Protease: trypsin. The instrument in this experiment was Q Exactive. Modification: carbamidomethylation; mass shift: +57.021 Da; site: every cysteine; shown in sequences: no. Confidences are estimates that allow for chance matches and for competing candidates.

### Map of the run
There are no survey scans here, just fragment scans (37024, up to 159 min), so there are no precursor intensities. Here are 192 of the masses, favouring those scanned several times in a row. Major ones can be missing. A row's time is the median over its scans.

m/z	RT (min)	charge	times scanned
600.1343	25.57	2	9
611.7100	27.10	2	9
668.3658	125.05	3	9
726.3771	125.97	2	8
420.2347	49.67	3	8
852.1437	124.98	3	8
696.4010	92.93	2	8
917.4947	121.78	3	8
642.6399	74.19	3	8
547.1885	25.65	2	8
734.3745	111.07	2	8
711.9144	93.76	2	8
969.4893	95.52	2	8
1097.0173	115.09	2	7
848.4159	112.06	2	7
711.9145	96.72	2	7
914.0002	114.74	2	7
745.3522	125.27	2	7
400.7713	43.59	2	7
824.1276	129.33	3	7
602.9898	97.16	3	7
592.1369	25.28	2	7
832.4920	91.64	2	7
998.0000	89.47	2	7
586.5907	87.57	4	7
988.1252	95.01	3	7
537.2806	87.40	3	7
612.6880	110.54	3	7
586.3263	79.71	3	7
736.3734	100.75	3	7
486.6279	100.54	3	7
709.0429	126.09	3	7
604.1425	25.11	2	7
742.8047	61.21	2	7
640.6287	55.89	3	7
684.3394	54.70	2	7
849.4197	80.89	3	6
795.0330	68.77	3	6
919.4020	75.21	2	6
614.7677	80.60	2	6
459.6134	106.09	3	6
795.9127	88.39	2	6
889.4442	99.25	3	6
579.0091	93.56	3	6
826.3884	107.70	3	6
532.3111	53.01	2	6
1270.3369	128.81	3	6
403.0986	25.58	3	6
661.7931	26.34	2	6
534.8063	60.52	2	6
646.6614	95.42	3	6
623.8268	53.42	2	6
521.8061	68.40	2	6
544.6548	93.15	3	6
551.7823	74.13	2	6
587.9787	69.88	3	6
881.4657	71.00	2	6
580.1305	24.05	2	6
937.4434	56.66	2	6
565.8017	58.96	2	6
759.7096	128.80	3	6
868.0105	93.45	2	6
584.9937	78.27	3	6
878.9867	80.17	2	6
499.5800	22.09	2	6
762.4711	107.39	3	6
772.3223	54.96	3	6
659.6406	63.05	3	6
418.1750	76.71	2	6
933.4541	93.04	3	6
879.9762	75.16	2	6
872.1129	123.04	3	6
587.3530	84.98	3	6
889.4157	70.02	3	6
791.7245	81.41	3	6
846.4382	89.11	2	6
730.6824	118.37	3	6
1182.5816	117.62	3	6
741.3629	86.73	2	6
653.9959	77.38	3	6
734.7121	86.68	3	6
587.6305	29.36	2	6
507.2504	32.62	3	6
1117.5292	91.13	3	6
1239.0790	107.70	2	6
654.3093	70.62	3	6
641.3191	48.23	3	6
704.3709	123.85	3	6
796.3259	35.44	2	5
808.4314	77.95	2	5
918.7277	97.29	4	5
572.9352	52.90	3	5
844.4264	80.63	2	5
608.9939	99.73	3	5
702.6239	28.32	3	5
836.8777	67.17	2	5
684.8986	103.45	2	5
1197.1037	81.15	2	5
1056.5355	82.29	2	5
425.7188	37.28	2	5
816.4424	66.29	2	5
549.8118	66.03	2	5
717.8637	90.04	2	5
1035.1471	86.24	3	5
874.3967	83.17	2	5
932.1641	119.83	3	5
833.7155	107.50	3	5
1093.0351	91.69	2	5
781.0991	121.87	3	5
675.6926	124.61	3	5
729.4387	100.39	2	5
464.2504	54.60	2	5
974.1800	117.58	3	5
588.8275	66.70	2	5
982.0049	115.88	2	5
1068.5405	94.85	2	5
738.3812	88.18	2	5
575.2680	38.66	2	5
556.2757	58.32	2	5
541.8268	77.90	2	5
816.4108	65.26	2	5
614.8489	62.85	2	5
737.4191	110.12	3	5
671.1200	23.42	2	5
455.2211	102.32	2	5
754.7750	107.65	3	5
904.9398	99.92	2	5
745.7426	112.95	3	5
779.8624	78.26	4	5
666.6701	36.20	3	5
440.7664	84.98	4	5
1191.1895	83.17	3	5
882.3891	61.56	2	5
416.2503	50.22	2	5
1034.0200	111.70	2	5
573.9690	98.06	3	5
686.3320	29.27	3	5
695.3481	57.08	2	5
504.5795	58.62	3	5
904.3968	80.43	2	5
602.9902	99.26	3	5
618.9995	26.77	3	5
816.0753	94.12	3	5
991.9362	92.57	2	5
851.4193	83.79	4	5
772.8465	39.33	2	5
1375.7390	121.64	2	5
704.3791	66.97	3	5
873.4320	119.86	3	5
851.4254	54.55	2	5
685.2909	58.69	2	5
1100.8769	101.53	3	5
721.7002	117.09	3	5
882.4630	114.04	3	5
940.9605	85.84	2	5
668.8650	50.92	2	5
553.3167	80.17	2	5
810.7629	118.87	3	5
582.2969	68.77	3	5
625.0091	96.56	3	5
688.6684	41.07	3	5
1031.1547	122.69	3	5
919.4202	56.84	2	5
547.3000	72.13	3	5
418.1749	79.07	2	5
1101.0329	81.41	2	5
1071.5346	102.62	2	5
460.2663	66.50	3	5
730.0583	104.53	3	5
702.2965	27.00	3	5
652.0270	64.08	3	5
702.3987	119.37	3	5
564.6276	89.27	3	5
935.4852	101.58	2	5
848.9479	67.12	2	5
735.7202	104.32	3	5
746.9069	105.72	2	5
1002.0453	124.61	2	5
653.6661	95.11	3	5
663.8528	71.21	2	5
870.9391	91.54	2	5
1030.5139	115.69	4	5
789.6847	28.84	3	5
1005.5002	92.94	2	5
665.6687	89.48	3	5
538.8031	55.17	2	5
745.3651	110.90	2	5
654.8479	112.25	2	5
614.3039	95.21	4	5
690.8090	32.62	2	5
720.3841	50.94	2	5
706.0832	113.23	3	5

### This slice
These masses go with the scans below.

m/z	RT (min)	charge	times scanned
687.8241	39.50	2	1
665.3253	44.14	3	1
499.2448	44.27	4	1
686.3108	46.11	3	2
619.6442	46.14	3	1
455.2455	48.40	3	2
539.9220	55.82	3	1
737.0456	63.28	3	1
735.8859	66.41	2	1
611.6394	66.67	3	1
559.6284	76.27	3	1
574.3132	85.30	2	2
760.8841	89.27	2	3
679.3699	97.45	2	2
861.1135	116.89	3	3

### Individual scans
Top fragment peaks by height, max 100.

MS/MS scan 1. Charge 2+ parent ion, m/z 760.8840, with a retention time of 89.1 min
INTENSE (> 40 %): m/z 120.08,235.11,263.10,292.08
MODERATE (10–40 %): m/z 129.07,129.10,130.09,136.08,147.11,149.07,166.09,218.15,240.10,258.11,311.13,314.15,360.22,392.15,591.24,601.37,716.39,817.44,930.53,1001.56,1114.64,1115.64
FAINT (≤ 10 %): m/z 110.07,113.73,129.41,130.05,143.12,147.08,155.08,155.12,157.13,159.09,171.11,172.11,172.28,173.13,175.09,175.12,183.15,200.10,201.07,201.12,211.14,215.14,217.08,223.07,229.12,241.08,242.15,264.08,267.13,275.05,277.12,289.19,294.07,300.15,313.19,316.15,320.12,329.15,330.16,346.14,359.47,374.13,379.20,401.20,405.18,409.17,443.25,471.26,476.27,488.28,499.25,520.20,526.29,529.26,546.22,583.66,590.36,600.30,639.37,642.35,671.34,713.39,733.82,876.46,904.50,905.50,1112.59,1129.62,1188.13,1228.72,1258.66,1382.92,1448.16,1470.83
Proposed sequence: unknown

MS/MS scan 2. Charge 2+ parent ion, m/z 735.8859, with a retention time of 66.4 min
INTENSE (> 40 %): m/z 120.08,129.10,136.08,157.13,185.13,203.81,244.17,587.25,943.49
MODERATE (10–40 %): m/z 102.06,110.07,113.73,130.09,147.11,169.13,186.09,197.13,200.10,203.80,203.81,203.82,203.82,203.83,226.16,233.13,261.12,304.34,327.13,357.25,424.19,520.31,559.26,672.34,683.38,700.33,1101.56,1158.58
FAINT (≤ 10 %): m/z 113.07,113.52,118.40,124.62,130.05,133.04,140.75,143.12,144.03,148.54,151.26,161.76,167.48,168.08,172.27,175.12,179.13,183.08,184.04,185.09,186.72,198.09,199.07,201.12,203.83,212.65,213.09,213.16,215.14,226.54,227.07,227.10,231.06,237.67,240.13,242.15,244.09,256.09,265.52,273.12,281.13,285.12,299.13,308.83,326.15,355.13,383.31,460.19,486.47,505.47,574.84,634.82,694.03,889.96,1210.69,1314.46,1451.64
Proposed sequence: LAQGSAPYYYLPK, 99%
Matched peaks: 244.17: y2, 157.13: a2, 943.49: y7, 136.08: Y immonium, 129.10: y1-H2O, 587.25: internal PYYY, 185.13: b2, 147.11: y1, 1158.58: y10, 424.19: internal PYY, 700.33: internal PYYYL, 520.31: y4, 130.09: y1-NH3, 357.25: y3, 683.38: y5, 226.16: y2-H2O, 1101.56: y9, 634.82: y11-H2O^2+, 273.12: internal QGS

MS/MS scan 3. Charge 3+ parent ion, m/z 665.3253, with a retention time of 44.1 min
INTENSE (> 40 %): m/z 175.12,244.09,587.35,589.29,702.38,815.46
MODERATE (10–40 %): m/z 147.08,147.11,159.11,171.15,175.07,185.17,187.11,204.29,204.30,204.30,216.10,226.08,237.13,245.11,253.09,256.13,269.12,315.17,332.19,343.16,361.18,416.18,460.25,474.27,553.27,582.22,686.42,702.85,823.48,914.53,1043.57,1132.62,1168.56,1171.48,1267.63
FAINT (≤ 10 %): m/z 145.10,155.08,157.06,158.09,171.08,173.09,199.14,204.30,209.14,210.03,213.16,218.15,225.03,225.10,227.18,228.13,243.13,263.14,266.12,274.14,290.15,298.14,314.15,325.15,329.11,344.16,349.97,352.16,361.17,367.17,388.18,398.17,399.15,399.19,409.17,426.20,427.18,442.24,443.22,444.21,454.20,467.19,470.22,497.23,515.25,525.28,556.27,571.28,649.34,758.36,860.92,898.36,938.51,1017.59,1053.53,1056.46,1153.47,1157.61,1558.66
Proposed sequence: SSVSTQHVDDDHVILADR, 99%
Matched peaks: 587.35: y5, 175.12: y1, 474.27: y4, 256.13: b3-H2O, 686.42: y6, 1168.56: y10, 343.16: b4-H2O, 175.07: b2, 361.18: y3, 147.08: a2, 1267.63: y11, 1171.48: b11, 159.11: internal SV-CO, 823.48: y7, 253.09: internal DH, 187.11: internal SV, 237.13: internal HV, 702.85: y12^2+, 185.17: internal VI-CO, 209.14: internal HV-CO, 274.14: b3, 1053.53: y9, 367.17: internal TQH, 444.21: b5-H2O, 227.18: internal IL, 860.92: y15^2+, 454.20: internal STQH, 225.10: internal DH-CO, 938.51: y8, 290.15: y2, 352.16: internal HVD, 758.36: y13-NH3^2+, 158.09: y1-NH3, 157.06: b2-H2O, 1056.46: b10, 266.12: internal QH, 361.17: b4, 213.16: internal VI, 344.16: y3-NH3, 1153.47: b11-H2O, 467.19: internal HVDD

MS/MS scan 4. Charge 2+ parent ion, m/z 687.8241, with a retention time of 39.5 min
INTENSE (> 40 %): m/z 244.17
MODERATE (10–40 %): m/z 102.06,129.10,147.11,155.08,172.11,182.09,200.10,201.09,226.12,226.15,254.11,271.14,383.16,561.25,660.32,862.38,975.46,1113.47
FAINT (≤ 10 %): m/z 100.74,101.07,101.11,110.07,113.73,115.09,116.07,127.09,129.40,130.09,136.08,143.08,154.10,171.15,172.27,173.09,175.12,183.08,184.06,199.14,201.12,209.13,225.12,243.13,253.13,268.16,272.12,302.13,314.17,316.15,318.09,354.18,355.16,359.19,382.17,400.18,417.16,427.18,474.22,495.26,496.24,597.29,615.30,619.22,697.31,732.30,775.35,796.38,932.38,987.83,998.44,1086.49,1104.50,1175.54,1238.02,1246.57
Proposed sequence: QAAELSDVSDDPK, 99%
Matched peaks: 244.17: y2, 201.09: internal AE, 862.38: y8, 172.11: a2, 200.10: b2, 1113.47: b11-H2O, 102.06: E immonium, 129.10: y1-H2O, 383.16: b4-NH3, 254.11: b3-NH3, 975.46: y9, 147.11: y1, 226.15: y2-H2O, 182.09: b2-H2O, 660.32: y6, 271.14: b3, 561.25: y5, 775.35: y7, 382.17: b4-H2O, 101.07: a1, 253.13: b3-H2O, 1175.54: y11, 183.08: b2-NH3, 1104.50: y10, 400.18: b4, 697.31: b7-H2O, 359.19: y3, 314.17: internal AEL, 243.13: internal EL, 796.38: b8-H2O, 101.11: K immonium, 272.12: internal AAE, 302.13: internal SDV, 143.08: internal AA, 318.09: internal SDD, 173.09: internal AE-CO, 417.16: internal DVSD, 495.26: b5-H2O, 998.44: b10-H2O, 316.15: internal LSD, 225.12: internal EL-H2O, 115.09: internal AA-CO, 1086.49: y10-H2O, 201.12: internal LS, 130.09: y1-NH3, 474.22: y4, 496.24: b5-NH3, 1246.57: y12

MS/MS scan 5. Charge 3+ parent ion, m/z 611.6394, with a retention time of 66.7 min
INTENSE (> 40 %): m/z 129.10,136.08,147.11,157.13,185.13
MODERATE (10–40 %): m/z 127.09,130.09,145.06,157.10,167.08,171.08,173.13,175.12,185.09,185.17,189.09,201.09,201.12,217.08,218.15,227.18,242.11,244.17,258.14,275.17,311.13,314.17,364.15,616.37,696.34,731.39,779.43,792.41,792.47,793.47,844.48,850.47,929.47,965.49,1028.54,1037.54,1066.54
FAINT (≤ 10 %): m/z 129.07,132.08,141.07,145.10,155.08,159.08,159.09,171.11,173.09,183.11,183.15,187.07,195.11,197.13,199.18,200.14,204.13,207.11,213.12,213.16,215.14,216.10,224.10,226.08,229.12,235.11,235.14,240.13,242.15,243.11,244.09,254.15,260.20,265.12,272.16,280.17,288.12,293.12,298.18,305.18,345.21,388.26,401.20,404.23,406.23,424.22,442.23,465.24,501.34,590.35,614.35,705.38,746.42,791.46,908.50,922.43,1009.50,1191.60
Proposed sequence: SGPSLAEYVHSDLATSAK, 99%
Matched peaks: 129.10: y1-H2O, 147.11: y1, 136.08: Y immonium, 929.47: y9, 792.41: y8, 201.12: y2-NH3, 130.09: y1-NH3, 364.15: internal AEY, 1028.54: y10, 218.15: y2, 314.17: internal LAE, 696.34: y13^2+, 242.11: b3, 311.13: b4-H2O, 145.06: b2, 424.22: b5-H2O, 305.18: y3, 224.10: b3-H2O, 280.17: internal PSL-H2O, 590.35: y6, 406.23: y4, 200.14: y2-H2O, 442.23: b5, 465.24: y9^2+, 401.20: internal SLAE, 254.15: internal SLA-H2O, 298.18: internal PSL, 272.16: internal SLA, 705.38: y7, 1191.60: y11
Probably mixed in: GVTDAYDLLQK (2+), giving 157.10: b2, 258.14: b3, 275.17: y2, 388.26: y3, 501.34: y4, 616.37: y5, 779.43: y6, 850.47: y7, 965.49: y8, 1066.54: y9

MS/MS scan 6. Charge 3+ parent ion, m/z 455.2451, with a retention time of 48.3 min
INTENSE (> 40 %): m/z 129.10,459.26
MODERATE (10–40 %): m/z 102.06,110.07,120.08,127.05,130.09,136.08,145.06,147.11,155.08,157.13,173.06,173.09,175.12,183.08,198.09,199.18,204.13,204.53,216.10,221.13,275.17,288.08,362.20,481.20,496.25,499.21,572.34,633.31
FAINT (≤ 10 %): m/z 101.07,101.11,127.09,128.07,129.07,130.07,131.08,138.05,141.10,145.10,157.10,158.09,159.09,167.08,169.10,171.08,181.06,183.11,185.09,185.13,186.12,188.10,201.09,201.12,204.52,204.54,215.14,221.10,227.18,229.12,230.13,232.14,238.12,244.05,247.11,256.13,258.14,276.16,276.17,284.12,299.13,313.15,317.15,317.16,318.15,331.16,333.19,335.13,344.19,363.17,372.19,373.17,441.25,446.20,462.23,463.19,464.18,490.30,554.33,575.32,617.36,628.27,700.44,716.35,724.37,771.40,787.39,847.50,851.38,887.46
Proposed sequence: EATNTFKLPSAGK, 99%
Matched peaks: 129.10: y1-H2O, 459.26: y5, 120.08: F immonium, 147.11: y1, 216.10: internal SAG, 362.20: y4, 204.13: y2, 275.17: y3, 102.06: a1, 130.09: y1-NH3, 173.09: a2, 572.34: y6, 183.08: b2-H2O, 499.21: b5-H2O, 221.13: y5-H2O^2+, 198.09: internal SAG-H2O, 441.25: y5-H2O, 238.12: internal PSA-H2O, 700.44: y7, 256.13: internal PSA, 313.15: internal PSAG, 186.12: y2-H2O, 284.12: b3-H2O, 230.13: y5^2+, 299.13: internal TNT-H2O, 344.19: y4-H2O, 201.09: b2, 490.30: internal TFKL, 847.50: y8, 317.15: internal TNT, 363.17: internal NTF, 101.11: K immonium, 258.14: y3-NH3, 887.46: b8-H2O, 554.33: y6-H2O
Probably mixed in: DGDLLAM(+15.99)HYTGR (3+), giving 173.06: b2, 175.12: y1, 232.14: y2, 288.08: b3, 333.19: y3, 496.25: y4, 633.31: y5, 851.38: y7

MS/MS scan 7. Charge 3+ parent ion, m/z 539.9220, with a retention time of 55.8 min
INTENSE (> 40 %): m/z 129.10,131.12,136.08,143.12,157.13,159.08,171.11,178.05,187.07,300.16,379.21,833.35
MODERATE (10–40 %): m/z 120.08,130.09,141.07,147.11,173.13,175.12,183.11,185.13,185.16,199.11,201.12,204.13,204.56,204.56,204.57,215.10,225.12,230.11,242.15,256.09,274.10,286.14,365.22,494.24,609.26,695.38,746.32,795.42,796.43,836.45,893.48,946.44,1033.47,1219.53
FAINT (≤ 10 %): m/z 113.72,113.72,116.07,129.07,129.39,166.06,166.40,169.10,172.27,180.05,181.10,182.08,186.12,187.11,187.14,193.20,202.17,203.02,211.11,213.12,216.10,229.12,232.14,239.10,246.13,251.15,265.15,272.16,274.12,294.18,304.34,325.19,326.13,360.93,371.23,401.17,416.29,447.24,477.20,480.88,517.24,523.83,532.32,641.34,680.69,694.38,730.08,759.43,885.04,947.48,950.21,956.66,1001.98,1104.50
Proposed sequence: LGEVDASLSHDDFGR, 99%
Matched peaks: 171.11: b2, 833.35: y7, 379.21: y3, 300.16: b3, 143.12: a2, 175.12: y1, 746.32: y6, 1033.47: y9, 120.08: F immonium, 609.26: y5, 946.44: y8, 274.10: internal DAS, 494.24: y4, 1219.53: y11, 256.09: internal DAS-H2O, 286.14: internal GEV, 272.16: a3, 1104.50: y10, 232.14: y2, 401.17: internal GEVD, 517.24: y9^2+

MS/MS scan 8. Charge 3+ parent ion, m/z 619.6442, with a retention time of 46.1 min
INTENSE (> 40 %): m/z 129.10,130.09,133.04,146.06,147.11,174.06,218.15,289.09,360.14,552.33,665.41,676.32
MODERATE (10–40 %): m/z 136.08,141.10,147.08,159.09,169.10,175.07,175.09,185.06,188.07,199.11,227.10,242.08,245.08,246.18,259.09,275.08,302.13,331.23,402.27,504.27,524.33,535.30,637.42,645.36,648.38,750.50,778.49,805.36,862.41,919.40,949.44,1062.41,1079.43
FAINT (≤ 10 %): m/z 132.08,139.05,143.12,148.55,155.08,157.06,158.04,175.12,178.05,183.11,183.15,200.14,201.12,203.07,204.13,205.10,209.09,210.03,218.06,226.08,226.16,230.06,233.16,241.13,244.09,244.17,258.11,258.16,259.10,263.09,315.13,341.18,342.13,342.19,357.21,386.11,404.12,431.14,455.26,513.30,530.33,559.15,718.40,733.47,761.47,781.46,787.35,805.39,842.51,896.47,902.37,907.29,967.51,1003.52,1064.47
Proposed sequence: QGRPIIICNEGDEEVK, 99%
Matched peaks: 665.41: b6, 129.10: y1-H2O, 147.11: y1, 133.04: C(cam) immonium, 130.09: y1-NH3, 676.32: y6, 552.33: b5, 750.50: a7, 778.49: b7, 637.42: a6, 919.40: y8, 1079.43: y9, 1062.41: y9-NH3, 648.38: b6-NH3, 535.30: b5-NH3, 246.18: y2, 524.33: a5, 805.36: y7, 504.27: y4, 404.12: internal CNE, 787.35: y7-H2O, 761.47: b7-NH3, 357.21: y3-H2O, 342.19: b3, 431.14: internal EGDE, 902.37: y8-NH3, 386.11: internal CNE-H2O

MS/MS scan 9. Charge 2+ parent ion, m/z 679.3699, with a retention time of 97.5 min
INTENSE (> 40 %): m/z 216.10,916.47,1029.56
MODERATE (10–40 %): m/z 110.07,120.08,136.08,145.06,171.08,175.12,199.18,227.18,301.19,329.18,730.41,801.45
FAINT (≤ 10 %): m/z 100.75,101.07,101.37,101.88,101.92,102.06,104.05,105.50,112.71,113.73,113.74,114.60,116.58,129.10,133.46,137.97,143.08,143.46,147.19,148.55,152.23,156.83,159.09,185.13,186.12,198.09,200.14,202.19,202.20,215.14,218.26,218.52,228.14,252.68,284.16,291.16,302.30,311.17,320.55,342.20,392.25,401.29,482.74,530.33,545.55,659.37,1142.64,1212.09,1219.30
Proposed sequence: SGALLDAAEELLR, 99%
Matched peaks: 216.10: b3, 916.47: y8, 1029.56: y9, 329.18: b4, 801.45: y7, 145.06: b2, 175.12: y1, 301.19: a4, 730.41: y6, 227.18: internal LL, 199.18: internal LL-CO, 401.29: y3, 102.06: E immonium, 659.37: y5, 1142.64: y10, 185.13: internal AL, 311.17: b4-H2O, 530.33: y4, 342.20: internal LLD, 198.09: b3-H2O, 143.08: internal AA

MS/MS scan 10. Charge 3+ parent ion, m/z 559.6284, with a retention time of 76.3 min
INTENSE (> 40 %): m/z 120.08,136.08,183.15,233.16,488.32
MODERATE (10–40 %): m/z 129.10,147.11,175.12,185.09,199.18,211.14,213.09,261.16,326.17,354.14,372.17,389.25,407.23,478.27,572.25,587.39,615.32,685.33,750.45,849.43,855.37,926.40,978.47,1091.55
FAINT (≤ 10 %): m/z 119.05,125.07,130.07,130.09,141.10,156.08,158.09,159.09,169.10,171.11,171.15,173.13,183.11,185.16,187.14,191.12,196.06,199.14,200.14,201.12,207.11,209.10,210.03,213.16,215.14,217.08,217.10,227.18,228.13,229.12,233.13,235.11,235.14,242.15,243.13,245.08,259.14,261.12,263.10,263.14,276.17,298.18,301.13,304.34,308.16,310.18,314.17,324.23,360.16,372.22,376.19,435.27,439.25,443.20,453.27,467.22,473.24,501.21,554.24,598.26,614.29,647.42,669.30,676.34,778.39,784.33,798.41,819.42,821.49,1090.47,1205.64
Proposed sequence: IFDPIIEAYHAPYK, 99%
Matched peaks: 120.08: F immonium, 136.08: Y immonium, 233.16: a2, 1091.55: y9, 326.17: internal DPI, 407.23: y3, 978.47: y8, 478.27: y4, 129.10: y1-H2O, 147.11: y1, 261.16: b2, 849.43: y7, 372.17: internal AYH, 615.32: y5, 130.09: y1-NH3, 310.18: y2, 778.39: y6, 443.20: internal AYHA, 501.21: internal EAYH, 376.19: b3, 324.23: internal PII, 453.27: internal PIIE, 360.16: internal FDP, 439.25: internal DPII, 314.17: internal IEA, 473.24: b4

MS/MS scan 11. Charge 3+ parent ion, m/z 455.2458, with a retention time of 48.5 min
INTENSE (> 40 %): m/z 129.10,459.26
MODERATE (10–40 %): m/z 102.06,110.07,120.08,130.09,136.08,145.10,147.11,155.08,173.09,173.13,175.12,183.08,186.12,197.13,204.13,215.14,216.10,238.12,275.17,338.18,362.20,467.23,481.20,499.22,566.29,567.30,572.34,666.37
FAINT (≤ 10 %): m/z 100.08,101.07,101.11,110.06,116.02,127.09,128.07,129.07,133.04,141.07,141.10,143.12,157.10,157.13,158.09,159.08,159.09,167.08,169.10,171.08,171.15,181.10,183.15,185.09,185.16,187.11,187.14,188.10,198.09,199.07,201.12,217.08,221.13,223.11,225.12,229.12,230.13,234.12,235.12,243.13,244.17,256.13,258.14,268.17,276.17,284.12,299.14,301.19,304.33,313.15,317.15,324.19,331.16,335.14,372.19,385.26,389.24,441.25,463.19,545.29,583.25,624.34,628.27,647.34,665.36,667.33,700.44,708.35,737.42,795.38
Same precursor as scan 6 and at about the same time. The peaks in common include scan 6's y1, y2, y3, y4, y5, y5^2+, y6 and y7.
Proposed sequence: EATNTFKLPSAGK, 99%
Matched peaks: 129.10: y1-H2O, 459.26: y5, 120.08: F immonium, 147.11: y1, 204.13: y2, 102.06: a1, 130.09: y1-NH3, 362.20: y4, 173.09: a2, 275.17: y3, 572.34: y6, 216.10: internal SAG, 183.08: b2-H2O, 186.12: y2-H2O, 238.12: internal PSA-H2O, 499.22: b5-H2O, 221.13: y5-H2O^2+, 441.25: y5-H2O, 700.44: y7, 313.15: internal PSAG, 230.13: y5^2+, 545.29: b10^2+, 256.13: internal PSA, 198.09: internal SAG-H2O, 284.12: b3-H2O, 258.14: y3-NH3, 317.15: internal TNT, 299.14: internal TNT-H2O, 101.11: K immonium, 187.11: y2-NH3

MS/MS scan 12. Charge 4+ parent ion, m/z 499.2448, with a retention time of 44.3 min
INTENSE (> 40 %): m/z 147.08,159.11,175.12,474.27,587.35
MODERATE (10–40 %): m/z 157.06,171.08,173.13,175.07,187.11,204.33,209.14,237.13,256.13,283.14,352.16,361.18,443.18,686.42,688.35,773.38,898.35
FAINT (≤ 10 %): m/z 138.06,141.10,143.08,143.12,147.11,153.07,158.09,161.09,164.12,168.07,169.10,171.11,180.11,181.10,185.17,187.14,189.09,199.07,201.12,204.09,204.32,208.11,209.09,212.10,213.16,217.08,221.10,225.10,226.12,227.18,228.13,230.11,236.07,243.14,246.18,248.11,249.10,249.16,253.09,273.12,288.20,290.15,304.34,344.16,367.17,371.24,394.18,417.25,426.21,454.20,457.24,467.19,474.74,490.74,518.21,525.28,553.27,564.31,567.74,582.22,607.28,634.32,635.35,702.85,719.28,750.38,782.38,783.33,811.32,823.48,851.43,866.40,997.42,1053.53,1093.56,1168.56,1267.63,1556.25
The same neutral mass as scan 3, in a different charge state and at about the same time. Recurring here: that scan's y4, y5, y6, y7, y9, y10, y11 and y12^2+.
Proposed sequence: SSVSTQHVDDDHVILADR, 99%
Matched peaks: 587.35: y5, 175.12: y1, 147.08: a2, 474.27: y4, 159.11: internal SV-CO, 175.07: b2, 686.42: y6, 187.11: internal SV, 237.13: internal HV, 361.18: y3, 209.14: internal HV-CO, 256.13: b3-H2O, 171.08: internal ST-H2O, 157.06: b2-H2O, 352.16: internal HVD, 253.09: internal DH, 158.09: y1-NH3, 189.09: internal ST, 823.48: y7, 454.20: internal STQH, 1053.53: y9, 1168.56: y10, 181.10: y3^2+, 161.09: internal ST-CO, 169.10: internal SV-H2O, 230.11: internal TQ, 702.85: y12^2+, 457.24: y4-NH3, 185.17: internal VI-CO, 1267.63: y11, 213.16: internal VI, 273.12: y2-NH3, 344.16: y3-NH3, 212.10: internal TQ-H2O, 367.17: internal TQH, 607.28: b17^3+, 290.15: y2, 225.10: internal DH-CO, 467.19: internal HVDD, 634.32: y11^2+, 227.18: internal IL

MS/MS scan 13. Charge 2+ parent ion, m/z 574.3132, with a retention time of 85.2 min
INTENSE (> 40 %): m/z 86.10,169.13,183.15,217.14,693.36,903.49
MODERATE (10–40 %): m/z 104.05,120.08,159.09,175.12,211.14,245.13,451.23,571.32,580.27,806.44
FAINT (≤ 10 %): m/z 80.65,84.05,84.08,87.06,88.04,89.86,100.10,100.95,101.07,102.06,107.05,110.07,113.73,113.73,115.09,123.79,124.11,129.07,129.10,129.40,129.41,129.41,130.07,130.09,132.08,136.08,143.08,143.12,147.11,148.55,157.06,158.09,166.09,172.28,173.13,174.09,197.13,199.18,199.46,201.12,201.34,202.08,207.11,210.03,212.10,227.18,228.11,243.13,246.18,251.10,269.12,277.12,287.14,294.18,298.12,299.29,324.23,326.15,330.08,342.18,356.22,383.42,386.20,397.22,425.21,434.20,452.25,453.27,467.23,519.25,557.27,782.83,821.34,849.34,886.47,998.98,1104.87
Proposed sequence: IMPLLEFER, 99%
Matched peaks: 86.10: L/I immonium, 903.49: y7, 217.14: a2, 183.15: internal PL-CO, 693.36: y5, 211.14: internal PL, 806.44: y6, 120.08: F immonium, 175.12: y1, 580.27: y4, 451.23: y3, 245.13: b2, 104.05: M immonium, 324.23: internal PLL, 84.05: E-H2O immonium, 102.06: E immonium, 453.27: internal PLLE, 434.20: y3-NH3, 452.25: y7^2+, 243.13: internal LE, 199.18: internal LL-CO, 158.09: y1-NH3, 886.47: y7-NH3, 277.12: internal EF, 356.22: internal LLE, 227.18: internal LL, 287.14: y2-NH3, 342.18: b3, 519.25: internal LEFE

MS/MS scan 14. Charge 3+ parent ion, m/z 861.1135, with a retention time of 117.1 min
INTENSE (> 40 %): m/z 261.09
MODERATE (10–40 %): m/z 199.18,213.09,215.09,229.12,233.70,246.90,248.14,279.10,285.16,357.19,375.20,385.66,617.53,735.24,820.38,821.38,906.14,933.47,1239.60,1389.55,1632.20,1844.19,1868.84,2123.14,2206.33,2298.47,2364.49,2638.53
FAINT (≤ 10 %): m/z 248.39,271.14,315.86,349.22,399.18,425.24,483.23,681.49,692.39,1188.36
Proposed sequence: not identified

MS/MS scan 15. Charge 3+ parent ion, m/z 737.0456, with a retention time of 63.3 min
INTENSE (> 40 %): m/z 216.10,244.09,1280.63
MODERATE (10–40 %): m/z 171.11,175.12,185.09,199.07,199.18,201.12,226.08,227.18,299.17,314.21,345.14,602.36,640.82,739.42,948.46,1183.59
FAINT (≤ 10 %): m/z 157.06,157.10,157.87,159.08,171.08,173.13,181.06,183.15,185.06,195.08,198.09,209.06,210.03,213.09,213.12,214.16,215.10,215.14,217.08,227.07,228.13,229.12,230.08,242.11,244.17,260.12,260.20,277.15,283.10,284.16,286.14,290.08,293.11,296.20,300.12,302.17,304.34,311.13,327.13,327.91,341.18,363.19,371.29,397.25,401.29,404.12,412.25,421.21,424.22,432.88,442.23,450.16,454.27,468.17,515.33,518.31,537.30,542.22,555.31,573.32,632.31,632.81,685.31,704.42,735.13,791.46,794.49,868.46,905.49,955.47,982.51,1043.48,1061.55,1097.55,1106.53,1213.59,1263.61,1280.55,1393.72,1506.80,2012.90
Proposed sequence: NETGTSILIPSNNEHSNILR, 99%
Matched peaks: 1280.63: y11, 244.09: b2, 216.10: a2, 227.18: internal IL, 739.42: y6, 640.82: y11^2+, 226.08: b2-H2O, 199.18: internal IL-CO, 314.21: internal SIL, 175.12: y1, 201.12: internal SI, 1183.59: y10, 602.36: y5, 185.09: internal PS, 345.14: b3, 1393.72: y12, 173.13: internal SI-CO, 227.07: b2-NH3, 327.13: b3-H2O, 159.08: internal TG, 868.46: y7, 982.51: y8, 228.13: internal NI, 1263.61: y11-NH3, 685.31: b7-H2O, 542.22: internal PSNNE, 1506.80: y13, 242.11: internal TGT-H2O, 302.17: internal TSI, 296.20: internal SIL-H2O, 632.81: y11-NH3^2+ 13C, 157.10: internal PS-CO, 260.12: internal TGT, 284.16: internal TSI-H2O, 632.31: y11-NH3^2+, 401.29: y3, 515.33: y4

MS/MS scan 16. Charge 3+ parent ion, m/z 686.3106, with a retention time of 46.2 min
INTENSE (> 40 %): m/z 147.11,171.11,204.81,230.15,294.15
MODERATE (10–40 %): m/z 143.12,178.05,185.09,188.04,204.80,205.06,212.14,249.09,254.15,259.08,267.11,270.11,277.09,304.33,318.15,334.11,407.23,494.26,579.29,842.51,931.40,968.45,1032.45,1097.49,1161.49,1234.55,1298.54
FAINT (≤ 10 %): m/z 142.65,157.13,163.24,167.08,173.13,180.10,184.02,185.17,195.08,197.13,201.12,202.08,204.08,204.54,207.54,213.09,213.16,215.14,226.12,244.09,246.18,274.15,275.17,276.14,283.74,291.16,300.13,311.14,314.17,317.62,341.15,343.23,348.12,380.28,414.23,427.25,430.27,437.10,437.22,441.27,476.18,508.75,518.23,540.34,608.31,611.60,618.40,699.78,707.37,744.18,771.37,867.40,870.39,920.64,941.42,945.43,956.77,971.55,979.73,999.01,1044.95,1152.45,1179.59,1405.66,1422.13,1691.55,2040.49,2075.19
Proposed sequence: LGMESAGIHETCYNSIM(+15.99)K, 99%
Matched peaks: 294.15: y2, 230.15: y2-CH4SO, 171.11: b2, 147.11: y1, 143.12: a2, 1032.45: y8, 1161.49: y9, 968.45: y8-CH4SO, 1298.54: y10, 1097.49: y9-CH4SO, 1234.55: y10-CH4SO, 407.23: y3, 931.40: y7, 494.26: y4, 276.14: y2-H2O, 707.37: y6-CH4SO, 608.31: y5, 430.27: y4-CH4SO, 348.12: internal MES, 771.37: y6, 343.23: y3-CH4SO, 518.23: b5, 437.22: internal GIHE, 867.40: y7-CH4SO

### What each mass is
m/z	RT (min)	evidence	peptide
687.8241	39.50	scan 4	QAAELSDVSDDPK
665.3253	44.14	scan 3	SSVSTQHVDDDHVILADR
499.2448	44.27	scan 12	SSVSTQHVDDDHVILADR
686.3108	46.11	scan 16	LGMESAGIHETCYNSIM(+15.99)K
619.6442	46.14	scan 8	QGRPIIICNEGDEEVK
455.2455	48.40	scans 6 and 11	EATNTFKLPSAGK
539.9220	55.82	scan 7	LGEVDASLSHDDFGR
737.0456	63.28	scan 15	NETGTSILIPSNNEHSNILR
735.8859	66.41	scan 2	LAQGSAPYYYLPK
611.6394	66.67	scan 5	SGPSLAEYVHSDLATSAK
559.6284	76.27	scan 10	IFDPIIEAYHAPYK
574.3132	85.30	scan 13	IMPLLEFER
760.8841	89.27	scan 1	no label
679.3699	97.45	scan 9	SGALLDAAEELLR
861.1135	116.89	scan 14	no label